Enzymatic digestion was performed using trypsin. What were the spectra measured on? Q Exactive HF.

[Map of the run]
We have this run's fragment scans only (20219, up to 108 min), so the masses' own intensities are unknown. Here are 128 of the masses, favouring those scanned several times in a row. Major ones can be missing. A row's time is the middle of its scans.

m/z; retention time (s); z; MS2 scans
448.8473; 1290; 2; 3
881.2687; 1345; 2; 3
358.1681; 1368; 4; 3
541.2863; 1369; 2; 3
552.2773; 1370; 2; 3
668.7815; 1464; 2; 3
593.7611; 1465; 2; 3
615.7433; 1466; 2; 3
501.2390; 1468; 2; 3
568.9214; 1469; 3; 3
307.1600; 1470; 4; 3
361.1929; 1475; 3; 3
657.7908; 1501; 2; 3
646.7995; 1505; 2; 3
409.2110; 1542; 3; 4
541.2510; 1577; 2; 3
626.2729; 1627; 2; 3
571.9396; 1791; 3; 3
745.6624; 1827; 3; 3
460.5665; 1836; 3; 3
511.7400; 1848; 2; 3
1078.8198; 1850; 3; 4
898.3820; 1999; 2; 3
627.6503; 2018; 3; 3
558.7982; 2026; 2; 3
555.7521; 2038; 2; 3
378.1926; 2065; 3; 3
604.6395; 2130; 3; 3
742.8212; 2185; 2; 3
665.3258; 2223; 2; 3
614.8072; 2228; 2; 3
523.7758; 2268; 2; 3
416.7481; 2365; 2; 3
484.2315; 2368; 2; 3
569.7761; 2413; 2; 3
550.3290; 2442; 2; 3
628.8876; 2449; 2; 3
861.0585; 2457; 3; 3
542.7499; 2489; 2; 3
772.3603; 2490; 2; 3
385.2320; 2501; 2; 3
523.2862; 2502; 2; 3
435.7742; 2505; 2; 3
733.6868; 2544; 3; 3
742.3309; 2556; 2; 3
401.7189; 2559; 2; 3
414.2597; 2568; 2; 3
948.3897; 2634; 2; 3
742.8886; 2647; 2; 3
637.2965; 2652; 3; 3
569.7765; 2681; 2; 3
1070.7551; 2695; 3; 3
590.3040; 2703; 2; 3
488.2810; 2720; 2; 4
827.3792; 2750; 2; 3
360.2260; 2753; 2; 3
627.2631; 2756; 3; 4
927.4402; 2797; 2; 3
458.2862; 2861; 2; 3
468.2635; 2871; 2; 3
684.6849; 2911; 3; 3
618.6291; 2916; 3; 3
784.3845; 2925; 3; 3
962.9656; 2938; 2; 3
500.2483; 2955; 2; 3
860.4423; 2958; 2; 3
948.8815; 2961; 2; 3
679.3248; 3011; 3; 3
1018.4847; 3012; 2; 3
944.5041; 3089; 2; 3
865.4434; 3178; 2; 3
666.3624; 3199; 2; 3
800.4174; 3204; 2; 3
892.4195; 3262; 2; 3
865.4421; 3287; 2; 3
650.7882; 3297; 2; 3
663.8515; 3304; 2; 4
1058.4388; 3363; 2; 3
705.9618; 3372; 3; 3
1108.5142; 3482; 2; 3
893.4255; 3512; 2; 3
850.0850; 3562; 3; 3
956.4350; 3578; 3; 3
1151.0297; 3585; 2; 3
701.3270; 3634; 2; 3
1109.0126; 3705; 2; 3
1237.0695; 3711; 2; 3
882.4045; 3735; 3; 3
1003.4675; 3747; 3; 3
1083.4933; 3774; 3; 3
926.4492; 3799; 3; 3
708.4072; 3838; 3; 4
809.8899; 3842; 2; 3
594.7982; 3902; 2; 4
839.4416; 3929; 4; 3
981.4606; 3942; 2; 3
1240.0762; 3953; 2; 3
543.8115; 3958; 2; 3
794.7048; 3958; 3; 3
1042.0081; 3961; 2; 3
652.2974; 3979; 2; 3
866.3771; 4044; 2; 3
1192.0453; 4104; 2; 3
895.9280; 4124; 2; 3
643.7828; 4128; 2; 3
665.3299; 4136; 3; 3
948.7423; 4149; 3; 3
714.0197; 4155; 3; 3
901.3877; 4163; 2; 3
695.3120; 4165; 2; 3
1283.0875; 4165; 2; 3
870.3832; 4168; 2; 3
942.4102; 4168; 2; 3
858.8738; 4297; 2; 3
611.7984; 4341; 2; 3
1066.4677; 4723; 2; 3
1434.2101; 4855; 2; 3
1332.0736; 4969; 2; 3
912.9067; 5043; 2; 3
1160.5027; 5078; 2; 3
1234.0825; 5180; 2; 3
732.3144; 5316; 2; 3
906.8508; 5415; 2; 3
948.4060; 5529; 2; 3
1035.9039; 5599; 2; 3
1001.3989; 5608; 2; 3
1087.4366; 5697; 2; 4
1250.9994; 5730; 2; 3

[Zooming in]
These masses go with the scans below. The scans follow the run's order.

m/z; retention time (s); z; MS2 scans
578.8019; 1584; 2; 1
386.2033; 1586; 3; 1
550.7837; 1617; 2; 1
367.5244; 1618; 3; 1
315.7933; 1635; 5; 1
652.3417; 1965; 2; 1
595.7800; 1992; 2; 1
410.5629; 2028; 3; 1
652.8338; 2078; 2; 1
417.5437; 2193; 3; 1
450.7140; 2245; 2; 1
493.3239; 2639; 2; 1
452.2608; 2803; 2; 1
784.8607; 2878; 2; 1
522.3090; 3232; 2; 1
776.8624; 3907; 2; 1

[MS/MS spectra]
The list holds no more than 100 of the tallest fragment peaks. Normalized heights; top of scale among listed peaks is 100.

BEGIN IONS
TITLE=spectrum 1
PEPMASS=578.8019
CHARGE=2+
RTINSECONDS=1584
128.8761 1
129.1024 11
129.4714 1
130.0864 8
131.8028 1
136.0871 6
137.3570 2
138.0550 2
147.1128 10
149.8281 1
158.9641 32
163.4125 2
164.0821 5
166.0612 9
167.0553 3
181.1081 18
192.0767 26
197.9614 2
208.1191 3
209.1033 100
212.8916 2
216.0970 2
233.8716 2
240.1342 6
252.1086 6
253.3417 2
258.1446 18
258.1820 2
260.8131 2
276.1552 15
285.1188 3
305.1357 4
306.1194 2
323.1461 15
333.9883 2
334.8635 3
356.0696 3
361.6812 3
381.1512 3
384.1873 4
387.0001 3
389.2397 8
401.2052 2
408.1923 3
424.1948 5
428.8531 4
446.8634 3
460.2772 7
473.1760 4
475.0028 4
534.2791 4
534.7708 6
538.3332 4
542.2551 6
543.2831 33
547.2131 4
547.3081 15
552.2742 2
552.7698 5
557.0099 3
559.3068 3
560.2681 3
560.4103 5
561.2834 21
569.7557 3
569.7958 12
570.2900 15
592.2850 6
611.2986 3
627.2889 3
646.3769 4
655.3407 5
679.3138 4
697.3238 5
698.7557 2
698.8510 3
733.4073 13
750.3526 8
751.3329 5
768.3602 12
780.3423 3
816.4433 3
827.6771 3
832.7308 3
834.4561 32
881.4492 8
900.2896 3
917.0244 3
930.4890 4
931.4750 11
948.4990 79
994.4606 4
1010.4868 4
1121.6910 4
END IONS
Assignments: 147.11 = y1 +K | 276.16 = y2 +E | 389.24 = y3 +I | 460.28 = y4 +A | 547.31 = y5 +S | 646.38 = y6 +V | 733.41 = y7 +S | 834.46 = y8 +T | 948.50 = y9 +N | 543.28 = y10(2+) +H | 209.10 = b2 +AH | 323.15 = b3 +N | 424.19 = b4 +T | 697.32 = b7 +SVS | 768.36 = b8 +A | 881.45 = b9 +I | 1010.49 = b10 +E | 129.10 = y1-H2O | 130.09 = y1-NH3 | 258.14 = y2-H2O | 816.44 = y8-H2O | 930.49 = y9-H2O | 931.48 = y9-NH3 | 534.28 = y10-H2O(2+) | 534.77 = y10-NH3(2+) | 305.14 = b3-H2O | 306.12 = b3-NH3 | 592.29 = b6-H2O | 679.31 = b7-H2O | 750.35 = b8-H2O | 751.33 = b8-NH3 | 181.11 = a2 | 569.80 = precursor-H2O(2+) | 570.29 = precursor-NH3(2+) | 216.10 = internal-NT | 252.11 = internal-HN | 401.21 = internal-SAIE
Likeliest peptide: AHNTSVSAIEK [99%]

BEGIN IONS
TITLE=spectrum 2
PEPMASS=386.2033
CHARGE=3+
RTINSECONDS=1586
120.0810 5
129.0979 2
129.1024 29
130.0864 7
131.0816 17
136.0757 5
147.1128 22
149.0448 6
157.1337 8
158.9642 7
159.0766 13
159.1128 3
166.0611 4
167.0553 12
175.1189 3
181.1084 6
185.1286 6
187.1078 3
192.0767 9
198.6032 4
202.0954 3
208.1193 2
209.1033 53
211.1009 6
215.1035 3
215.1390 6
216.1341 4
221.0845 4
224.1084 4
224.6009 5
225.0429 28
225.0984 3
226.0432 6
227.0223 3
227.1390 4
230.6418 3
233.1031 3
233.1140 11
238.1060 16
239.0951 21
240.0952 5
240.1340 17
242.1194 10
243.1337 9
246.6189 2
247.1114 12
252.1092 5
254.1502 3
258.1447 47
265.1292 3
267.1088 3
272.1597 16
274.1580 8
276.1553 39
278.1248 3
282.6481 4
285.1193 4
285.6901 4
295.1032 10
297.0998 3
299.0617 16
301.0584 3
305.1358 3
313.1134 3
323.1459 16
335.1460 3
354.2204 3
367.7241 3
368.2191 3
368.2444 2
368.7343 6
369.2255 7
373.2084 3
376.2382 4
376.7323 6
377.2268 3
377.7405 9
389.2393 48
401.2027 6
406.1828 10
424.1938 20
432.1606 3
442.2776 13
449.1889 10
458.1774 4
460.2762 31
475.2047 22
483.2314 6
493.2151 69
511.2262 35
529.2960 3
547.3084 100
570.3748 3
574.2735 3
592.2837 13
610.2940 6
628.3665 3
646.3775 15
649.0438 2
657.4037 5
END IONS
The same neutral mass as scan 1, at another charge and at about the same time. Recurring here: scan 1's b3, b4, y1, y2, y3, y4, y5 and y6.
Assignments: 147.11 = y1 +K | 276.16 = y2 +E | 389.24 = y3 +I | 460.28 = y4 +A | 230.64 = y4(2+) | 547.31 = y5 +S | 274.16 = y5(2+) | 646.38 = y6 +V | 209.10 = b2 +AH | 323.15 = b3 +N | 424.19 = b4 +T | 511.23 = b5 +S | 610.29 = b6 +V | 129.10 = y1-H2O | 130.09 = y1-NH3 | 258.14 = y2-H2O | 529.30 = y5-H2O | 628.37 = y6-H2O | 305.14 = b3-H2O | 406.18 = b4-H2O | 493.22 = b5-H2O | 247.11 = b5-H2O(2+) | 592.28 = b6-H2O | 181.11 = a2 | 483.23 = a5 | 131.08 = internal-SA-CO | 157.13 = internal-AI-CO | 159.08 = internal-SA | 159.11 = internal-SV-CO | 185.13 = internal-AI | 187.11 = internal-SV | 215.14 = internal-IE-CO | 243.13 = internal-IE | 252.11 = internal-HN | 254.15 = internal-SAI-H2O | 272.16 = internal-SAI | 401.20 = internal-SAIE
Likeliest peptide: AHNTSVSAIEK [99%]

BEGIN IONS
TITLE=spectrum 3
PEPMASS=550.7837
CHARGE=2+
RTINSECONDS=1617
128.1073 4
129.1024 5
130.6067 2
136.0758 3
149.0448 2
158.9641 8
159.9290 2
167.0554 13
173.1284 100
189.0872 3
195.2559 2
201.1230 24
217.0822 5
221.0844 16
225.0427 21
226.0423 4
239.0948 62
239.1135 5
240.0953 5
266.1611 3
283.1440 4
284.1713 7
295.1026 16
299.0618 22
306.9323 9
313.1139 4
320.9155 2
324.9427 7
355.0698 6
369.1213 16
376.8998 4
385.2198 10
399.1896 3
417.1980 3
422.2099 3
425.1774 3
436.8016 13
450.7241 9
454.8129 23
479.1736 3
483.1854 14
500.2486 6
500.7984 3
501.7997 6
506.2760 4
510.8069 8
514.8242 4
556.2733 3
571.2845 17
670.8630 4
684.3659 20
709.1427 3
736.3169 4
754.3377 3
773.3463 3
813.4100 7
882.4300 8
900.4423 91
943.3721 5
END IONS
Assignments: 284.17 = y2 +HK | 385.22 = y3 +T | 500.25 = y4 +D | 571.28 = y5 +A | 684.37 = y6 +I | 813.41 = y7 +E | 900.44 = y8 +S | 450.72 = y8(2+) | 201.12 = b2 +TV | 417.20 = b4 +SE | 129.10 = y1-H2O | 266.16 = y2-H2O | 882.43 = y8-H2O | 399.19 = b4-H2O | 173.13 = a2 | 189.09 = internal-SE-CO | 217.08 = internal-SE | 239.11 = internal-TH | 425.18 = internal-ADTH
Likeliest peptide: TVSEIADTHK [99%]

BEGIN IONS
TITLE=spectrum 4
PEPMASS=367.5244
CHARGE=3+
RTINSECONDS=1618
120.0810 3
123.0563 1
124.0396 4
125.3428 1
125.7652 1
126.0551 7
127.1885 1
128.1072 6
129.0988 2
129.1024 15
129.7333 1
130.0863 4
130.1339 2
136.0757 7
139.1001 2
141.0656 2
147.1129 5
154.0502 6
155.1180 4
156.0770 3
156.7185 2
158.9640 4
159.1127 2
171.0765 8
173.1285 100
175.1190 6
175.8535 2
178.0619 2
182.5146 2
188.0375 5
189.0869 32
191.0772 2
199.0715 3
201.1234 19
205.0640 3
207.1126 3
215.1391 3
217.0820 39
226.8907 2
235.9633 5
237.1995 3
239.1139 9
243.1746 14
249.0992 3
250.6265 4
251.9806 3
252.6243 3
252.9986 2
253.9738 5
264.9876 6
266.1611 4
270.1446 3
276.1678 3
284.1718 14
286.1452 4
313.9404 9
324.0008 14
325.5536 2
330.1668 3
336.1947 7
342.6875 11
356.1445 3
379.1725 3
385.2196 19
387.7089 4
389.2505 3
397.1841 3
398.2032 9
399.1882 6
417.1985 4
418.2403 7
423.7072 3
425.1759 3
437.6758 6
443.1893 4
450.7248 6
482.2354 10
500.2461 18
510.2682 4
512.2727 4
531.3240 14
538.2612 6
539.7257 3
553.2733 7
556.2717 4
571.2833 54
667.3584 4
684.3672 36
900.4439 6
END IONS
The same neutral mass as scan 3, in a different charge state and at about the same time. Recurring here: that scan's b4, y2, y3, y4, y5, y6, y8 and y8(2+).
Assignments: 147.11 = y1 +K | 284.17 = y2 +H | 385.22 = y3 +T | 500.25 = y4 +D | 250.63 = y4(2+) | 571.28 = y5 +A | 286.15 = y5(2+) | 684.37 = y6 +I | 342.69 = y6(2+) | 900.44 = y8 +SE | 450.72 = y8(2+) | 201.12 = b2 +TV | 417.20 = b4 +SE | 129.10 = y1-H2O | 130.09 = y1-NH3 | 266.16 = y2-H2O | 482.24 = y4-H2O | 553.27 = y5-H2O | 398.20 = y7-H2O(2+) | 270.14 = b3-H2O | 399.19 = b4-H2O | 512.27 = b5-H2O | 173.13 = a2 | 189.09 = internal-SE-CO | 199.07 = internal-SE-H2O | 217.08 = internal-SE | 239.11 = internal-TH | 330.17 = internal-SEI | 425.18 = internal-ADTH
Likeliest peptide: TVSEIADTHK [99%]

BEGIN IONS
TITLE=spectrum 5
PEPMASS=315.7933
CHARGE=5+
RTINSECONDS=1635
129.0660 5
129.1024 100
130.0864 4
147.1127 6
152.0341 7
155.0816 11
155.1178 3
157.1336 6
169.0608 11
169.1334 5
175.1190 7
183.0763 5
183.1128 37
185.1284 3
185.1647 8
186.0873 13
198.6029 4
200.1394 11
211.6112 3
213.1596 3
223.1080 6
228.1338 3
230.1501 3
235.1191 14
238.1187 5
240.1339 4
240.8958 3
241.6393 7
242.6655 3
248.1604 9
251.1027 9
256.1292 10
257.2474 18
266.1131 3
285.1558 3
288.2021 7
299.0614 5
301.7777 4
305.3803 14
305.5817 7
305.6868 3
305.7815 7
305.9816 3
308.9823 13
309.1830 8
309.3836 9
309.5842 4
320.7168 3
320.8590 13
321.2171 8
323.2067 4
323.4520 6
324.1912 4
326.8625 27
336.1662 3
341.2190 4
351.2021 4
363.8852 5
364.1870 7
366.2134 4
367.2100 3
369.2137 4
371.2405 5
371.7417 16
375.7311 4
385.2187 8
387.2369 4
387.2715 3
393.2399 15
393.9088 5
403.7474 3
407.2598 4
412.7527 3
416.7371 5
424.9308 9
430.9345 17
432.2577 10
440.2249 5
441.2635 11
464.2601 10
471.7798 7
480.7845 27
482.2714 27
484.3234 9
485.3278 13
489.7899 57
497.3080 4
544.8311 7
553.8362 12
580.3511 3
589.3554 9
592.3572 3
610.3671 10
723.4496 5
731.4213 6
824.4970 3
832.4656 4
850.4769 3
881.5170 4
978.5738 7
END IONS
Assignments: 147.11 = y1 +K | 248.16 = y2 +T | 385.22 = y3 +H | 482.27 = y4 +P | 241.64 = y4(2+) | 610.37 = y5 +K | 305.69 = y5(2+) | 723.45 = y6 +I | 824.50 = y7 +T | 412.75 = y7(2+) | 881.52 = y8 +G | 441.26 = y8(2+) | 978.57 = y9 +P | 489.79 = y9(2+) | 326.86 = y9(3+) | 553.84 = y10(2+) +K | 589.36 = y11(2+) +A | 393.24 = y11(3+) | 430.93 = y12(3+) +L | 186.09 = b2 +GQ | 285.16 = b3 +V | 129.10 = y1-H2O | 130.09 = y1-NH3 | 230.15 = y2-H2O | 367.21 = y3-H2O | 464.26 = y4-H2O | 592.36 = y5-H2O | 403.75 = y7-H2O(2+) | 432.26 = y8-H2O(2+) | 480.78 = y9-H2O(2+) | 544.83 = y10-H2O(2+) | 169.06 = b2-NH3 | 238.12 = internal-PGT-H2O | 256.13 = internal-PGT | 336.17 = internal-PHT | 341.22 = internal-QVL | 369.21 = internal-PGTI | 497.31 = internal-PGTIK
Likeliest peptide: GQVLAKPGTIKPHTK [99%]

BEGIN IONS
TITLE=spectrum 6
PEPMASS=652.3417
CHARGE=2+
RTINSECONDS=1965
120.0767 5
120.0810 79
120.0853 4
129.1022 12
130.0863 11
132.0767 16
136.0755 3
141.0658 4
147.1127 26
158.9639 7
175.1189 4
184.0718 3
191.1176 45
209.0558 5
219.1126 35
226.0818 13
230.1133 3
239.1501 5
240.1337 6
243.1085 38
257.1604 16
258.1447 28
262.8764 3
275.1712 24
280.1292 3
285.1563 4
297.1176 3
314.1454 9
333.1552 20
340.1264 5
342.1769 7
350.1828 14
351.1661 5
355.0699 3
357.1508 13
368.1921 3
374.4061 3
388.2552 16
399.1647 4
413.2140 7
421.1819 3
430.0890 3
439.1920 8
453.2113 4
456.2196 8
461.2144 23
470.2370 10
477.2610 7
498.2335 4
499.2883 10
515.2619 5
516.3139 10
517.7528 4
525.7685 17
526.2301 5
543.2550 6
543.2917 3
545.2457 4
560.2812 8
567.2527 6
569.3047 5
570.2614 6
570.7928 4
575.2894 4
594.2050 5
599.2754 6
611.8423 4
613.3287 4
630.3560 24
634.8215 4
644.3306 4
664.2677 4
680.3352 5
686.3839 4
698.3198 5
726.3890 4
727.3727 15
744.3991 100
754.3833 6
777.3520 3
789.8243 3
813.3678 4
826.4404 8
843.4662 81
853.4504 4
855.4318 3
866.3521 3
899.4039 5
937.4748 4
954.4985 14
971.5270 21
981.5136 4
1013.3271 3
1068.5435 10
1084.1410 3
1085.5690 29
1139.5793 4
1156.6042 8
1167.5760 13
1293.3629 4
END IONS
Assignments: 147.11 = y1 +K | 275.17 = y2 +Q | 388.26 = y3 +I | 516.31 = y4 +Q | 630.36 = y5 +N | 744.40 = y6 +N | 843.47 = y7 +V | 971.53 = y8 +Q | 1085.57 = y9 +N | 543.29 = y9(2+) | 1156.60 = y10 +A | 219.11 = b2 +FA | 333.16 = b3 +N | 461.21 = b4 +Q | 560.28 = b5 +V | 129.10 = y1-H2O | 130.09 = y1-NH3 | 257.16 = y2-H2O | 258.14 = y2-NH3 | 499.29 = y4-NH3 | 613.33 = y5-NH3 | 727.37 = y6-NH3 | 826.44 = y7-NH3 | 954.50 = y8-NH3 | 1068.54 = y9-NH3 | 543.26 = b5-NH3 | 899.40 = b8-NH3 | 191.12 = a2 | 243.11 = internal-NQ | 314.15 = internal-ANQ | 342.18 = internal-NQV | 357.15 = internal-NNQ | 413.21 = internal-ANQV | 456.22 = internal-NQVN | 470.24 = internal-NNQI | 120.08 = imm F
Likeliest peptide: FANQVNNQIQK [99%]

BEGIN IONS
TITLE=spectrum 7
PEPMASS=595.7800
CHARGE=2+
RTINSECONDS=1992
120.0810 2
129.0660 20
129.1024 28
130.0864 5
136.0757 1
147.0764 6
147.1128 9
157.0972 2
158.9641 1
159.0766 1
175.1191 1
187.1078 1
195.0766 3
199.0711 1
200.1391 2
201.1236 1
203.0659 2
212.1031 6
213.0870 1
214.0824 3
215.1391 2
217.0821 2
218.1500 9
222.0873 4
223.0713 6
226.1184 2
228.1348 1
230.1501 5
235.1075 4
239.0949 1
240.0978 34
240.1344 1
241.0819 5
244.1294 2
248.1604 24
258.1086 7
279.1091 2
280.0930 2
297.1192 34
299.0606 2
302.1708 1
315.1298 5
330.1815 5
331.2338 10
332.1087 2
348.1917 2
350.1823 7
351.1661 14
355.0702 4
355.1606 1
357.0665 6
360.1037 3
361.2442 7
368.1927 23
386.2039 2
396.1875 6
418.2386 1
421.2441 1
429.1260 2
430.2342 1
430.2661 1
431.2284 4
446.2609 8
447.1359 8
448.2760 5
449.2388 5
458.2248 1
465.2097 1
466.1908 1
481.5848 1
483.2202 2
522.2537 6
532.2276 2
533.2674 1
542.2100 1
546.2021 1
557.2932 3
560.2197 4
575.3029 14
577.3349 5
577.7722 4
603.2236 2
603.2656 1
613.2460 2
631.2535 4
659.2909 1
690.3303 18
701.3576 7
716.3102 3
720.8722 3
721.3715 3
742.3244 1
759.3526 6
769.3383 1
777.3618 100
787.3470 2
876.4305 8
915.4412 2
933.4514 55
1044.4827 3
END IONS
Assignments: 147.11 = y1 +K | 218.15 = y2 +A | 331.23 = y3 +L | 446.26 = y4 +D | 575.30 = y5 +E | 690.33 = y6 +D | 777.36 = y7 +S | 876.43 = y8 +V | 933.45 = y9 +G | 258.11 = b2 +EQ | 315.13 = b3 +G | 129.10 = y1-H2O | 130.09 = y1-NH3 | 200.14 = y2-H2O | 201.12 = y2-NH3 | 557.29 = y5-H2O | 759.35 = y7-H2O | 915.44 = y9-H2O | 458.22 = y9-H2O(2+) | 1044.48 = y10-NH3 | 522.25 = y10-H2O(2+) | 240.10 = b2-H2O | 241.08 = b2-NH3 | 297.12 = b3-H2O | 396.19 = b4-H2O | 483.22 = b5-H2O | 157.10 = internal-GV | 187.11 = internal-VS | 203.07 = internal-SD | 226.12 = internal-GVS-H2O | 244.13 = internal-GVS | 332.11 = internal-SDE | 360.10 = internal-DED | 447.14 = internal-SDED
Likeliest peptide: EQGVSDEDLAK [99%]

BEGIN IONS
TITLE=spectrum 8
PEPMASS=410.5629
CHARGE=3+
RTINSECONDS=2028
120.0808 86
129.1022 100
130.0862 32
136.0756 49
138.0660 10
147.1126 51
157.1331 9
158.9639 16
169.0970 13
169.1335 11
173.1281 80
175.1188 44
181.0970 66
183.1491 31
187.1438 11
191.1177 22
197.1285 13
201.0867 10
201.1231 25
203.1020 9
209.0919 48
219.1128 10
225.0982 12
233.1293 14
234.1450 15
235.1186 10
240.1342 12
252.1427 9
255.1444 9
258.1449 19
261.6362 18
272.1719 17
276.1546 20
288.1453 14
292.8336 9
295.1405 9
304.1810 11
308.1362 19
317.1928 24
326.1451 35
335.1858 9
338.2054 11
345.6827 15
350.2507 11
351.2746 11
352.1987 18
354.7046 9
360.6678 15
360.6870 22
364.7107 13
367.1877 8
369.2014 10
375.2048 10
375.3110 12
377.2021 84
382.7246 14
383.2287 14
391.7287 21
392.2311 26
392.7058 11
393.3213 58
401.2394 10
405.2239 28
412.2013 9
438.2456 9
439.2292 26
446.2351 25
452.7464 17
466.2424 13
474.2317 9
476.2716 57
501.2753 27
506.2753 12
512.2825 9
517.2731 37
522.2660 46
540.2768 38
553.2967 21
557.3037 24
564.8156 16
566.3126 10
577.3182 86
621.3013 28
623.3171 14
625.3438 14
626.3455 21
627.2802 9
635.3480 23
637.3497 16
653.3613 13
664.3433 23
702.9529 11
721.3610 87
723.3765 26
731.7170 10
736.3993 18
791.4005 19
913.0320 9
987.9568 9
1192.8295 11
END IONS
Assignments: 147.11 = y1 +K | 276.15 = y2 +E | 377.20 = y3 +T | 476.27 = y4 +V | 577.32 = y5 +T | 564.82 = y10(2+) | 326.15 = b3 +TSH | 439.23 = b4 +I | 540.28 = b5 +T | 653.36 = b6 +I | 129.10 = y1-H2O | 130.09 = y1-NH3 | 258.14 = y2-H2O | 308.14 = b3-H2O | 522.27 = b5-H2O | 261.64 = b5-H2O(2+) | 635.35 = b6-H2O | 736.40 = b7-H2O | 512.28 = a5 | 352.20 = internal-HIT
Likeliest peptide: TSHITITVTEK [99%]

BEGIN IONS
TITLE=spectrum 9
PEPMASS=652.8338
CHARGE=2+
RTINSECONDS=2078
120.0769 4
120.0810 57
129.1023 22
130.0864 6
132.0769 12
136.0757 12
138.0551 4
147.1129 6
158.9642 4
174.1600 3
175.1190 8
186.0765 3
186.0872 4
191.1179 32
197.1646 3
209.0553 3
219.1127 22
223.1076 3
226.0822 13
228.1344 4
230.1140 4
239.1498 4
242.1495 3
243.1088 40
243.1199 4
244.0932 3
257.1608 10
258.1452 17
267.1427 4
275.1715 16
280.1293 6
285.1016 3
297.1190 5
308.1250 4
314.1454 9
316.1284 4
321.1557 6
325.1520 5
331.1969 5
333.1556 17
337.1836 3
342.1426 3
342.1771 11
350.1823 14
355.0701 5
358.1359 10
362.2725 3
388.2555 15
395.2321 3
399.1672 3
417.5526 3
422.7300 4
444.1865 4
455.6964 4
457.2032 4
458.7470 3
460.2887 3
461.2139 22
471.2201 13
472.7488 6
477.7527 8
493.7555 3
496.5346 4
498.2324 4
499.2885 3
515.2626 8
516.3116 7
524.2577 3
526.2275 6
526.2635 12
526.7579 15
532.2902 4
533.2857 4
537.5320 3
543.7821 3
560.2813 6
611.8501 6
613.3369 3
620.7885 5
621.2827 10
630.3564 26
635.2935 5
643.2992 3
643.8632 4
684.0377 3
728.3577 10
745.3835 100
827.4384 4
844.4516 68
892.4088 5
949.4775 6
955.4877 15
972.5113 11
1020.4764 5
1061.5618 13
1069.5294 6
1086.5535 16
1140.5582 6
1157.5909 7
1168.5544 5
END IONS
Against scan 6, the neutral mass is about 0.98 Da heavier. The peaks in common include that scan's b3, b4, b5, y1, y2, y3, y4 and y5. Shifted by that mass, divided by the ion's charge: scan 6's y6 to 745.38, y7 to 844.45, y8 to 972.51, y9 to 1086.55, y9(2+) to 543.78.
Assignments: 147.11 = y1 +K | 275.17 = y2 +Q | 388.26 = y3 +I | 516.31 = y4 +Q | 630.36 = y5 +N | 745.38 = y6 +N(deam) | 844.45 = y7 +V | 422.73 = y7(2+) | 972.51 = y8 +Q | 1086.55 = y9 +N | 543.78 = y9(2+) | 1157.59 = y10 +A | 219.11 = b2 +FA | 333.16 = b3 +N | 461.21 = b4 +Q | 560.28 = b5 +V | 129.10 = y1-H2O | 130.09 = y1-NH3 | 257.16 = y2-H2O | 258.15 = y2-NH3 | 499.29 = y4-NH3 | 728.36 = y6-NH3 | 955.49 = y8-NH3 | 1069.53 = y9-NH3 | 316.13 = b3-NH3 | 444.19 = b4-NH3 | 191.12 = a2 | 532.29 = a5 | 186.09 = internal-AN | 228.13 = internal-QV | 242.15 = internal-QI | 243.11 = internal-NQ | 314.15 = internal-ANQ | 342.18 = internal-NQV | 358.14 = internal-N(deam)NQ | 457.20 = internal-NQVN(deam) | 471.22 = internal-N(deam)NQI | 120.08 = imm F
Likeliest peptide: FANQVN(deam)NQIQK [95%]

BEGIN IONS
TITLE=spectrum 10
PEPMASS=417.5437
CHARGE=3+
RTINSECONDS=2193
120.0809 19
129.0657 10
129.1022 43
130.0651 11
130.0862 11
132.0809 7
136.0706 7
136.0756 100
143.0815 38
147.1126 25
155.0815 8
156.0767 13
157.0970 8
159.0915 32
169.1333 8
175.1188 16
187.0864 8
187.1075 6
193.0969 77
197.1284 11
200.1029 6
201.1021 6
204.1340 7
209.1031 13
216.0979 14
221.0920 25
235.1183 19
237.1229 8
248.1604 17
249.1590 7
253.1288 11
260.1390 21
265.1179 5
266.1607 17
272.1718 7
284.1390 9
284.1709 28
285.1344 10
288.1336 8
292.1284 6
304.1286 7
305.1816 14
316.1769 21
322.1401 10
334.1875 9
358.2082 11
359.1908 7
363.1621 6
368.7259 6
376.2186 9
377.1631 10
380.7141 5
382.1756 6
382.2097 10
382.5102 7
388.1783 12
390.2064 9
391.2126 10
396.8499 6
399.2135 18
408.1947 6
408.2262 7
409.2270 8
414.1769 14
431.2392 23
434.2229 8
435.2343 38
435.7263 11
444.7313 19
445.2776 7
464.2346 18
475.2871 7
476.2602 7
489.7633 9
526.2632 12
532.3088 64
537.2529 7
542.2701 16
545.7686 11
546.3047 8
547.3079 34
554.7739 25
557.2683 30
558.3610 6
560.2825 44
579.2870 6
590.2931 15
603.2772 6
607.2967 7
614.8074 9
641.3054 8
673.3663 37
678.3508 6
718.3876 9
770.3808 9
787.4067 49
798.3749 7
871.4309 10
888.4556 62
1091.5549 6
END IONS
Assignments: 147.11 = y1 +K | 284.17 = y2 +H | 431.24 = y3 +F | 560.28 = y4 +E | 673.37 = y5 +I | 787.41 = y6 +N | 888.46 = y7 +T | 444.73 = y7(2+) | 526.26 = y8(2+) +Y | 554.77 = y9(2+) +G | 590.29 = y10(2+) +A | 143.08 = b2 +AA | 200.10 = b3 +G | 363.16 = b4 +Y | 129.10 = y1-H2O | 130.09 = y1-NH3 | 266.16 = y2-H2O | 542.27 = y4-H2O | 770.38 = y6-NH3 | 871.43 = y7-NH3 | 435.73 = y7-H2O(2+) | 545.77 = y9-H2O(2+) | 292.13 = internal-AGY | 304.13 = internal-GYT-H2O | 322.14 = internal-GYT | 414.18 = internal-EFH | 120.08 = imm F | 136.08 = imm Y
Likeliest peptide: AAGYTNIEFHK [99%]
Probable second peptide in the scan: HPVTPWGVQTK (3+), giving 235.12 = b2 | 248.16 = y2 | 334.19 = b3 | 376.22 = y3 | 435.23 = b4 | 475.29 = y4 | 532.31 = y5 | 718.39 = y6

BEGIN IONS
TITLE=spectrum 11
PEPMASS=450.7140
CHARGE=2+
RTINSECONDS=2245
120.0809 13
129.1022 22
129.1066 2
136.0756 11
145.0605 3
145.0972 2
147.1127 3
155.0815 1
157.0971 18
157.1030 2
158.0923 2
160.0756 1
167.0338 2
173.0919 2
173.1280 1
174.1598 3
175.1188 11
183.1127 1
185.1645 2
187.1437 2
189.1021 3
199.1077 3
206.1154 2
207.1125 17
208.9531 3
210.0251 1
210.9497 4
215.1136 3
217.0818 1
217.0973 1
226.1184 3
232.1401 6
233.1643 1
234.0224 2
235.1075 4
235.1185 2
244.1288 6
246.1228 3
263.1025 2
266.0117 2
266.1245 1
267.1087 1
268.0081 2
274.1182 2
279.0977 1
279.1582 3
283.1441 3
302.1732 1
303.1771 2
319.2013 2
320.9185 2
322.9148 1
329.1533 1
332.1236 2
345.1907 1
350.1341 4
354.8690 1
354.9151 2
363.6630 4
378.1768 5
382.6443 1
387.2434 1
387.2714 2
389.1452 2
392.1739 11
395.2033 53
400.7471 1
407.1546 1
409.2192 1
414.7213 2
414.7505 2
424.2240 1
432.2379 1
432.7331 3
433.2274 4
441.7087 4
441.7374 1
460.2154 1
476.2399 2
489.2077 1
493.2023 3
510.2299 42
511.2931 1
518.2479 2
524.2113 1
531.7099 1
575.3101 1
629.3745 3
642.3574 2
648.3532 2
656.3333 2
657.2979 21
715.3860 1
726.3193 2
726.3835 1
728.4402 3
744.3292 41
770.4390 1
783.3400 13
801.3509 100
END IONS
Assignments: 175.12 = y1 +R | 232.14 = y2 +G | 395.20 = y3 +Y | 510.23 = y4 +D | 657.30 = y5 +F | 329.15 = y5(2+) | 744.33 = y6 +S | 801.35 = y7 +G | 157.10 = b2 +VG | 244.13 = b3 +S | 158.09 = y1-NH3 | 215.11 = y2-NH3 | 378.18 = y3-NH3 | 493.20 = y4-NH3 | 363.66 = y6-H2O(2+) | 783.34 = y7-H2O | 392.17 = y7-H2O(2+) | 226.12 = b3-H2O | 129.10 = a2 | 441.71 = precursor-H2O(2+) | 145.06 = internal-GS | 207.11 = internal-SF-CO | 217.10 = internal-SF-H2O | 235.11 = internal-SF | 263.10 = internal-FD | 279.10 = internal-DY | 332.12 = internal-SFD-H2O | 350.13 = internal-SFD | 407.15 = internal-GSFD | 120.08 = imm F | 136.08 = imm Y
Likeliest peptide: VGSFDYGR [99%]

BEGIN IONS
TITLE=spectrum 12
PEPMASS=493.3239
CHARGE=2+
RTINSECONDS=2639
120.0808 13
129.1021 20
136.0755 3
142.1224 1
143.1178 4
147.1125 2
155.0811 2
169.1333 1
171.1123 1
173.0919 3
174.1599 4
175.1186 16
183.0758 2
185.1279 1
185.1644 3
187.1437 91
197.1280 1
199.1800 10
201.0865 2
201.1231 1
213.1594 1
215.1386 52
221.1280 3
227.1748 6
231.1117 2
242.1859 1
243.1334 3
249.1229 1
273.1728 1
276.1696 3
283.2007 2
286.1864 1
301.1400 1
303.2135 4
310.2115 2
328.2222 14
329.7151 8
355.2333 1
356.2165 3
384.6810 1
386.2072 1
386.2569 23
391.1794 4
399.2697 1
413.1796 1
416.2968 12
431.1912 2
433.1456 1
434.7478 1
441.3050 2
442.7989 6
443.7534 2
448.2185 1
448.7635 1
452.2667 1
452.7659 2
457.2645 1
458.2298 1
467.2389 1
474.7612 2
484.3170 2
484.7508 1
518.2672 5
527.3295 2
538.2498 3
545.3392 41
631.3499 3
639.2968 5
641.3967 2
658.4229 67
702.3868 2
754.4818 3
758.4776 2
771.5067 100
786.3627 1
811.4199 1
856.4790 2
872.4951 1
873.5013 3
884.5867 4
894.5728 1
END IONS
Assignments: 147.11 = y1 +K | 545.34 = y4 +RLE | 273.17 = y4(2+) | 658.42 = y5 +I | 329.72 = y5(2+) | 771.51 = y6 +I | 386.26 = y6(2+) | 215.14 = b2 +LT | 328.22 = b3 +I | 441.31 = b4 +I | 129.10 = y1-H2O | 527.33 = y4-H2O | 641.40 = y5-NH3 | 754.48 = y6-NH3 | 197.13 = b2-H2O | 310.21 = b3-H2O | 187.14 = a2 | 484.32 = precursor-H2O(2+) | 199.18 = internal-II-CO | 227.17 = internal-II | 243.13 = internal-LE
Likeliest peptide: LTIIRLEK [30%]; or TLIIRLEK [5%]

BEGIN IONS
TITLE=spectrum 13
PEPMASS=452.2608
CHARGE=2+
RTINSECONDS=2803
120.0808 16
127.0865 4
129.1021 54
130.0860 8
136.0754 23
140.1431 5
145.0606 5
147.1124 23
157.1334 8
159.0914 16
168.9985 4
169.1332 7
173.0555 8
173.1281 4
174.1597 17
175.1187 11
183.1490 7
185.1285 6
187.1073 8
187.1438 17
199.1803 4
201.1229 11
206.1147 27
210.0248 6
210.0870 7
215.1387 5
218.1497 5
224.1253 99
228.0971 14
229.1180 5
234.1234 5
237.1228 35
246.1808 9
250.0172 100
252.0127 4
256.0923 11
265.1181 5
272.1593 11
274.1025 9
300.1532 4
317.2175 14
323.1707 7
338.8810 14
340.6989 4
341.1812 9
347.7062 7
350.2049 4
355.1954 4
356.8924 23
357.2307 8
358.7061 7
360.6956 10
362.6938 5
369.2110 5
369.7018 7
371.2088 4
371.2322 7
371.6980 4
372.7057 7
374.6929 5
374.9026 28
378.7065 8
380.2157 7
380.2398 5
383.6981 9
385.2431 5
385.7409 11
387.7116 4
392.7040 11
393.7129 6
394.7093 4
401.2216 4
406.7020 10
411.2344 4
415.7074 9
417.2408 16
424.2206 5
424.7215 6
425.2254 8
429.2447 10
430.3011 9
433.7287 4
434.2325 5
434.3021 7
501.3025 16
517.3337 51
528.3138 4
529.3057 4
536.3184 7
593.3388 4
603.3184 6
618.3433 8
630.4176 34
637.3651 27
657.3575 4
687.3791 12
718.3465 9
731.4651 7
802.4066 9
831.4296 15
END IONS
Assignments: 147.11 = y1 +K | 246.18 = y2 +V | 317.22 = y3 +A | 430.30 = y4 +I | 517.33 = y5 +S | 630.42 = y6 +L | 731.47 = y7 +T | 173.06 = b2 +DG | 274.10 = b3 +T | 129.10 = y1-H2O | 130.09 = y1-NH3 | 357.23 = y7-H2O(2+) | 385.74 = y8-H2O(2+) | 256.09 = b3-H2O | 145.06 = a2
Likeliest peptide: DGTLSIAVK [99%]

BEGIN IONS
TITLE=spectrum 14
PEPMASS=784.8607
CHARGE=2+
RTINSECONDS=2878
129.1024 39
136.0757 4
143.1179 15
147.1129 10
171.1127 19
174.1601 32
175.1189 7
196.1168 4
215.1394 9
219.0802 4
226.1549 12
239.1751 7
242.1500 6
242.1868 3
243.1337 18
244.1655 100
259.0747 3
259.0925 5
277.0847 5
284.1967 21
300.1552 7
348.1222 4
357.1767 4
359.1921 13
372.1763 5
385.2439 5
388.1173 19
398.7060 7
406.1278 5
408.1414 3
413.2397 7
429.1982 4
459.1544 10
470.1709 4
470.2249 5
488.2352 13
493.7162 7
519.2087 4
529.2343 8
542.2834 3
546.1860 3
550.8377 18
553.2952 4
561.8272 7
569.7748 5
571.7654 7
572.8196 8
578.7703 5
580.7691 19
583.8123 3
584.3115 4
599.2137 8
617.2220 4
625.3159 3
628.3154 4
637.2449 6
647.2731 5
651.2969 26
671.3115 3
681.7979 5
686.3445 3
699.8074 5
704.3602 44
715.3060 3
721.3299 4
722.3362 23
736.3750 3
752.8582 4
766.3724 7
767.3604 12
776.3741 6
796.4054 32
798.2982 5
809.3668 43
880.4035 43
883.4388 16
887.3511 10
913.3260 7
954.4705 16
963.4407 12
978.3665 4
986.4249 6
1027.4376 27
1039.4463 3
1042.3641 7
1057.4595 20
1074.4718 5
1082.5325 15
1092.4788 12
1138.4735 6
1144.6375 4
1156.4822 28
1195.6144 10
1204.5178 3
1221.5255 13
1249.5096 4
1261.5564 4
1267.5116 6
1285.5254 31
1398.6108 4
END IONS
Assignments: 147.11 = y1 +K | 244.17 = y2 +P | 359.19 = y3 +D | 488.24 = y4 +E | 651.30 = y5 +Y | 722.34 = y6 +A | 809.37 = y7 +S | 880.40 = y8 +A | 1027.44 = y9 +M(ox) | 1156.48 = y10 +E | 1285.53 = y11 +E | 1398.61 = y12 +I | 699.81 = y12(2+) | 171.11 = b2 +GL | 284.20 = b3 +I | 413.24 = b4 +E | 542.28 = b5 +E | 129.10 = y1-H2O | 226.15 = y2-H2O | 470.22 = y4-H2O | 963.44 = y9-CH4SO | 1092.48 = y10-CH4SO | 1138.47 = y10-H2O | 1221.53 = y11-CH4SO | 1267.51 = y11-H2O | 625.32 = b6-CH4SO | 671.31 = b6-H2O | 1261.56 = b12-CH4SO | 143.12 = a2 | 385.24 = a4 | 752.86 = precursor-CH4SO(2+) | 215.14 = internal-IE-CO | 219.08 = internal-M(ox)A | 243.13 = internal-IE | 259.07 = internal-EM(ox)-H2O | 259.09 = internal-EE | 277.08 = internal-EM(ox) | 348.12 = internal-EM(ox)A | 372.18 = internal-IEE | 388.12 = internal-EEM(ox)-H2O | 406.13 = internal-EEM(ox) | 408.14 = internal-YED | 519.21 = internal-IEEM(ox) | 136.08 = imm Y
Likeliest peptide: GLIEEM(ox)ASAYEDPK [99%]

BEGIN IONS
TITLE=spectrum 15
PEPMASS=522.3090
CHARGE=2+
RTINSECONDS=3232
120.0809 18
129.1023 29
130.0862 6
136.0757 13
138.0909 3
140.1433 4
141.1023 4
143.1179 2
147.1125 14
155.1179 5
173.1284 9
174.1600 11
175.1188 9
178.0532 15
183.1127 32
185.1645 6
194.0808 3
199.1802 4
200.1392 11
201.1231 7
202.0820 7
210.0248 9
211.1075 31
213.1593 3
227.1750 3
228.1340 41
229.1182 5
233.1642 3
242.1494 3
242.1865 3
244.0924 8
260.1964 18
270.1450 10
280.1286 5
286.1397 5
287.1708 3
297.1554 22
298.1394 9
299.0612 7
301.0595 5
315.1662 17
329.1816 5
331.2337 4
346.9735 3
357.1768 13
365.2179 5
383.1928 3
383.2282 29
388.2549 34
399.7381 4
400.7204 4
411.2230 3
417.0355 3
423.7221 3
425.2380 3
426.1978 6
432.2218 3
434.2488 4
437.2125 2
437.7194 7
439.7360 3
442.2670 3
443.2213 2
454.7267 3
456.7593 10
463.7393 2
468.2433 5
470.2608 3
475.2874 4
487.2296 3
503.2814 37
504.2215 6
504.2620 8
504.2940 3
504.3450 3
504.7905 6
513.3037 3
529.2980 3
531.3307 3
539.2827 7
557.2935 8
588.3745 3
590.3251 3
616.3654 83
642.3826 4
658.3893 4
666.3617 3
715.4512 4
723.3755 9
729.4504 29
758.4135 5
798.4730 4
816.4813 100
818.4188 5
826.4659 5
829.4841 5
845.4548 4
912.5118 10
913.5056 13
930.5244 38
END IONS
Assignments: 147.11 = y1 +K | 260.20 = y2 +L | 331.23 = y3 +A | 388.25 = y4 +G | 503.28 = y5 +D | 616.37 = y6 +L | 729.45 = y7 +L | 816.48 = y8 +S | 930.52 = y9 +N | 228.13 = b2 +LN | 315.17 = b3 +S | 129.10 = y1-H2O | 130.09 = y1-NH3 | 242.19 = y2-H2O | 798.47 = y8-H2O | 399.74 = y8-H2O(2+) | 912.51 = y9-H2O | 913.51 = y9-NH3 | 456.76 = y9-H2O(2+) | 211.11 = b2-NH3 | 297.16 = b3-H2O | 298.14 = b3-NH3 | 411.22 = b4-NH3 | 200.14 = a2 | 287.17 = a3 | 513.30 = precursor-H2O(2+) | 173.13 = internal-SL-CO | 183.11 = internal-SL-H2O | 199.18 = internal-LL-CO | 201.12 = internal-SL | 202.08 = internal-NS | 227.18 = internal-LL | 229.12 = internal-LD | 242.15 = internal-GAL | 244.09 = internal-DGA | 286.14 = internal-LDG | 357.18 = internal-LDGA
Likeliest peptide: LNSLLDGALK [99%]

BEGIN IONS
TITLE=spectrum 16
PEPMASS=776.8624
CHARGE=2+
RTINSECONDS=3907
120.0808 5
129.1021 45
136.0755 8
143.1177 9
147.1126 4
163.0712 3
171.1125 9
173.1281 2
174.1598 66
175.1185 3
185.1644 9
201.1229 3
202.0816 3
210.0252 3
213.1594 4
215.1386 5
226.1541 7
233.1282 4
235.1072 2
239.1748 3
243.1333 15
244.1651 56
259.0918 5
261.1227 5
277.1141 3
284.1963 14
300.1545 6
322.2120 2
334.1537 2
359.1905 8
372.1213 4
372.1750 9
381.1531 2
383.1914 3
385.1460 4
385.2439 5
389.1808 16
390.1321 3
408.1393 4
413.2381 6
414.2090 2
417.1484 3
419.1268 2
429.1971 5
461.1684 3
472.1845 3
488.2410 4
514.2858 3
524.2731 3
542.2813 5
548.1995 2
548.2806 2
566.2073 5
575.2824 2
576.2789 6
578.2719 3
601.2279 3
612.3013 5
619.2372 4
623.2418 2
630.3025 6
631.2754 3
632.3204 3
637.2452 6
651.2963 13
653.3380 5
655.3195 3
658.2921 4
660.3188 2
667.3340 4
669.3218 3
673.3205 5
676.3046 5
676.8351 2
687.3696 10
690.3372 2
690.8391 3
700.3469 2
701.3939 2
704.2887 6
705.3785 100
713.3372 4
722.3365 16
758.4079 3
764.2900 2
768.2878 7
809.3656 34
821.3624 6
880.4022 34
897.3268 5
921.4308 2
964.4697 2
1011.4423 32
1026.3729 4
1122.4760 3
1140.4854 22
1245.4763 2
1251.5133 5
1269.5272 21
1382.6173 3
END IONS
Relative to scan 14, the neutral mass is about 16.00 Da lighter. Recurring here: scan 14's b5, y1, y2, y3, y5, y6, y7 and y8. Moved by the same mass: that scan's y9 to 1011.44, y10 to 1140.49, y11 to 1269.53, y12 to 1382.62.
Assignments: 147.11 = y1 +K | 244.17 = y2 +P | 359.19 = y3 +D | 651.30 = y5 +YE | 722.34 = y6 +A | 809.37 = y7 +S | 880.40 = y8 +A | 1011.44 = y9 +M | 1140.49 = y10 +E | 1269.53 = y11 +E | 1382.62 = y12 +I | 171.11 = b2 +GL | 284.20 = b3 +I | 413.24 = b4 +E | 542.28 = b5 +E | 673.32 = b6 +M | 129.10 = y1-H2O | 226.15 = y2-H2O | 1122.48 = y10-H2O | 1251.51 = y11-H2O | 524.27 = b5-H2O | 143.12 = a2 | 385.24 = a4 | 514.29 = a5 | 372.12 = internal-EEM-H2O | 372.18 = internal-IEE | 390.13 = internal-EEM | 408.14 = internal-YED | 461.17 = internal-EEMA | 136.08 = imm Y
Likeliest peptide: GLIEEMASAYEDPK [99%]

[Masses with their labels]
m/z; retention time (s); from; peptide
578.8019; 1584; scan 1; AHNTSVSAIEK
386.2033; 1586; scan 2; AHNTSVSAIEK
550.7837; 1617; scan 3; TVSEIADTHK
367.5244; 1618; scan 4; TVSEIADTHK
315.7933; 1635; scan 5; GQVLAKPGTIKPHTK
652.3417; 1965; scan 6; FANQVNNQIQK
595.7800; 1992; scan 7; EQGVSDEDLAK
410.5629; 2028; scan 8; TSHITITVTEK
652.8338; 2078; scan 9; FANQVN(deam)NQIQK
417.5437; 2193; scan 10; AAGYTNIEFHK
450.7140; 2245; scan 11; VGSFDYGR
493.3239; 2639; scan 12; LTIIRLEK (only a guess)
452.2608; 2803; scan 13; DGTLSIAVK
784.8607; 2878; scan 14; GLIEEM(ox)ASAYEDPK
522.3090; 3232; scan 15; LNSLLDGALK
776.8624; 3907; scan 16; GLIEEMASAYEDPK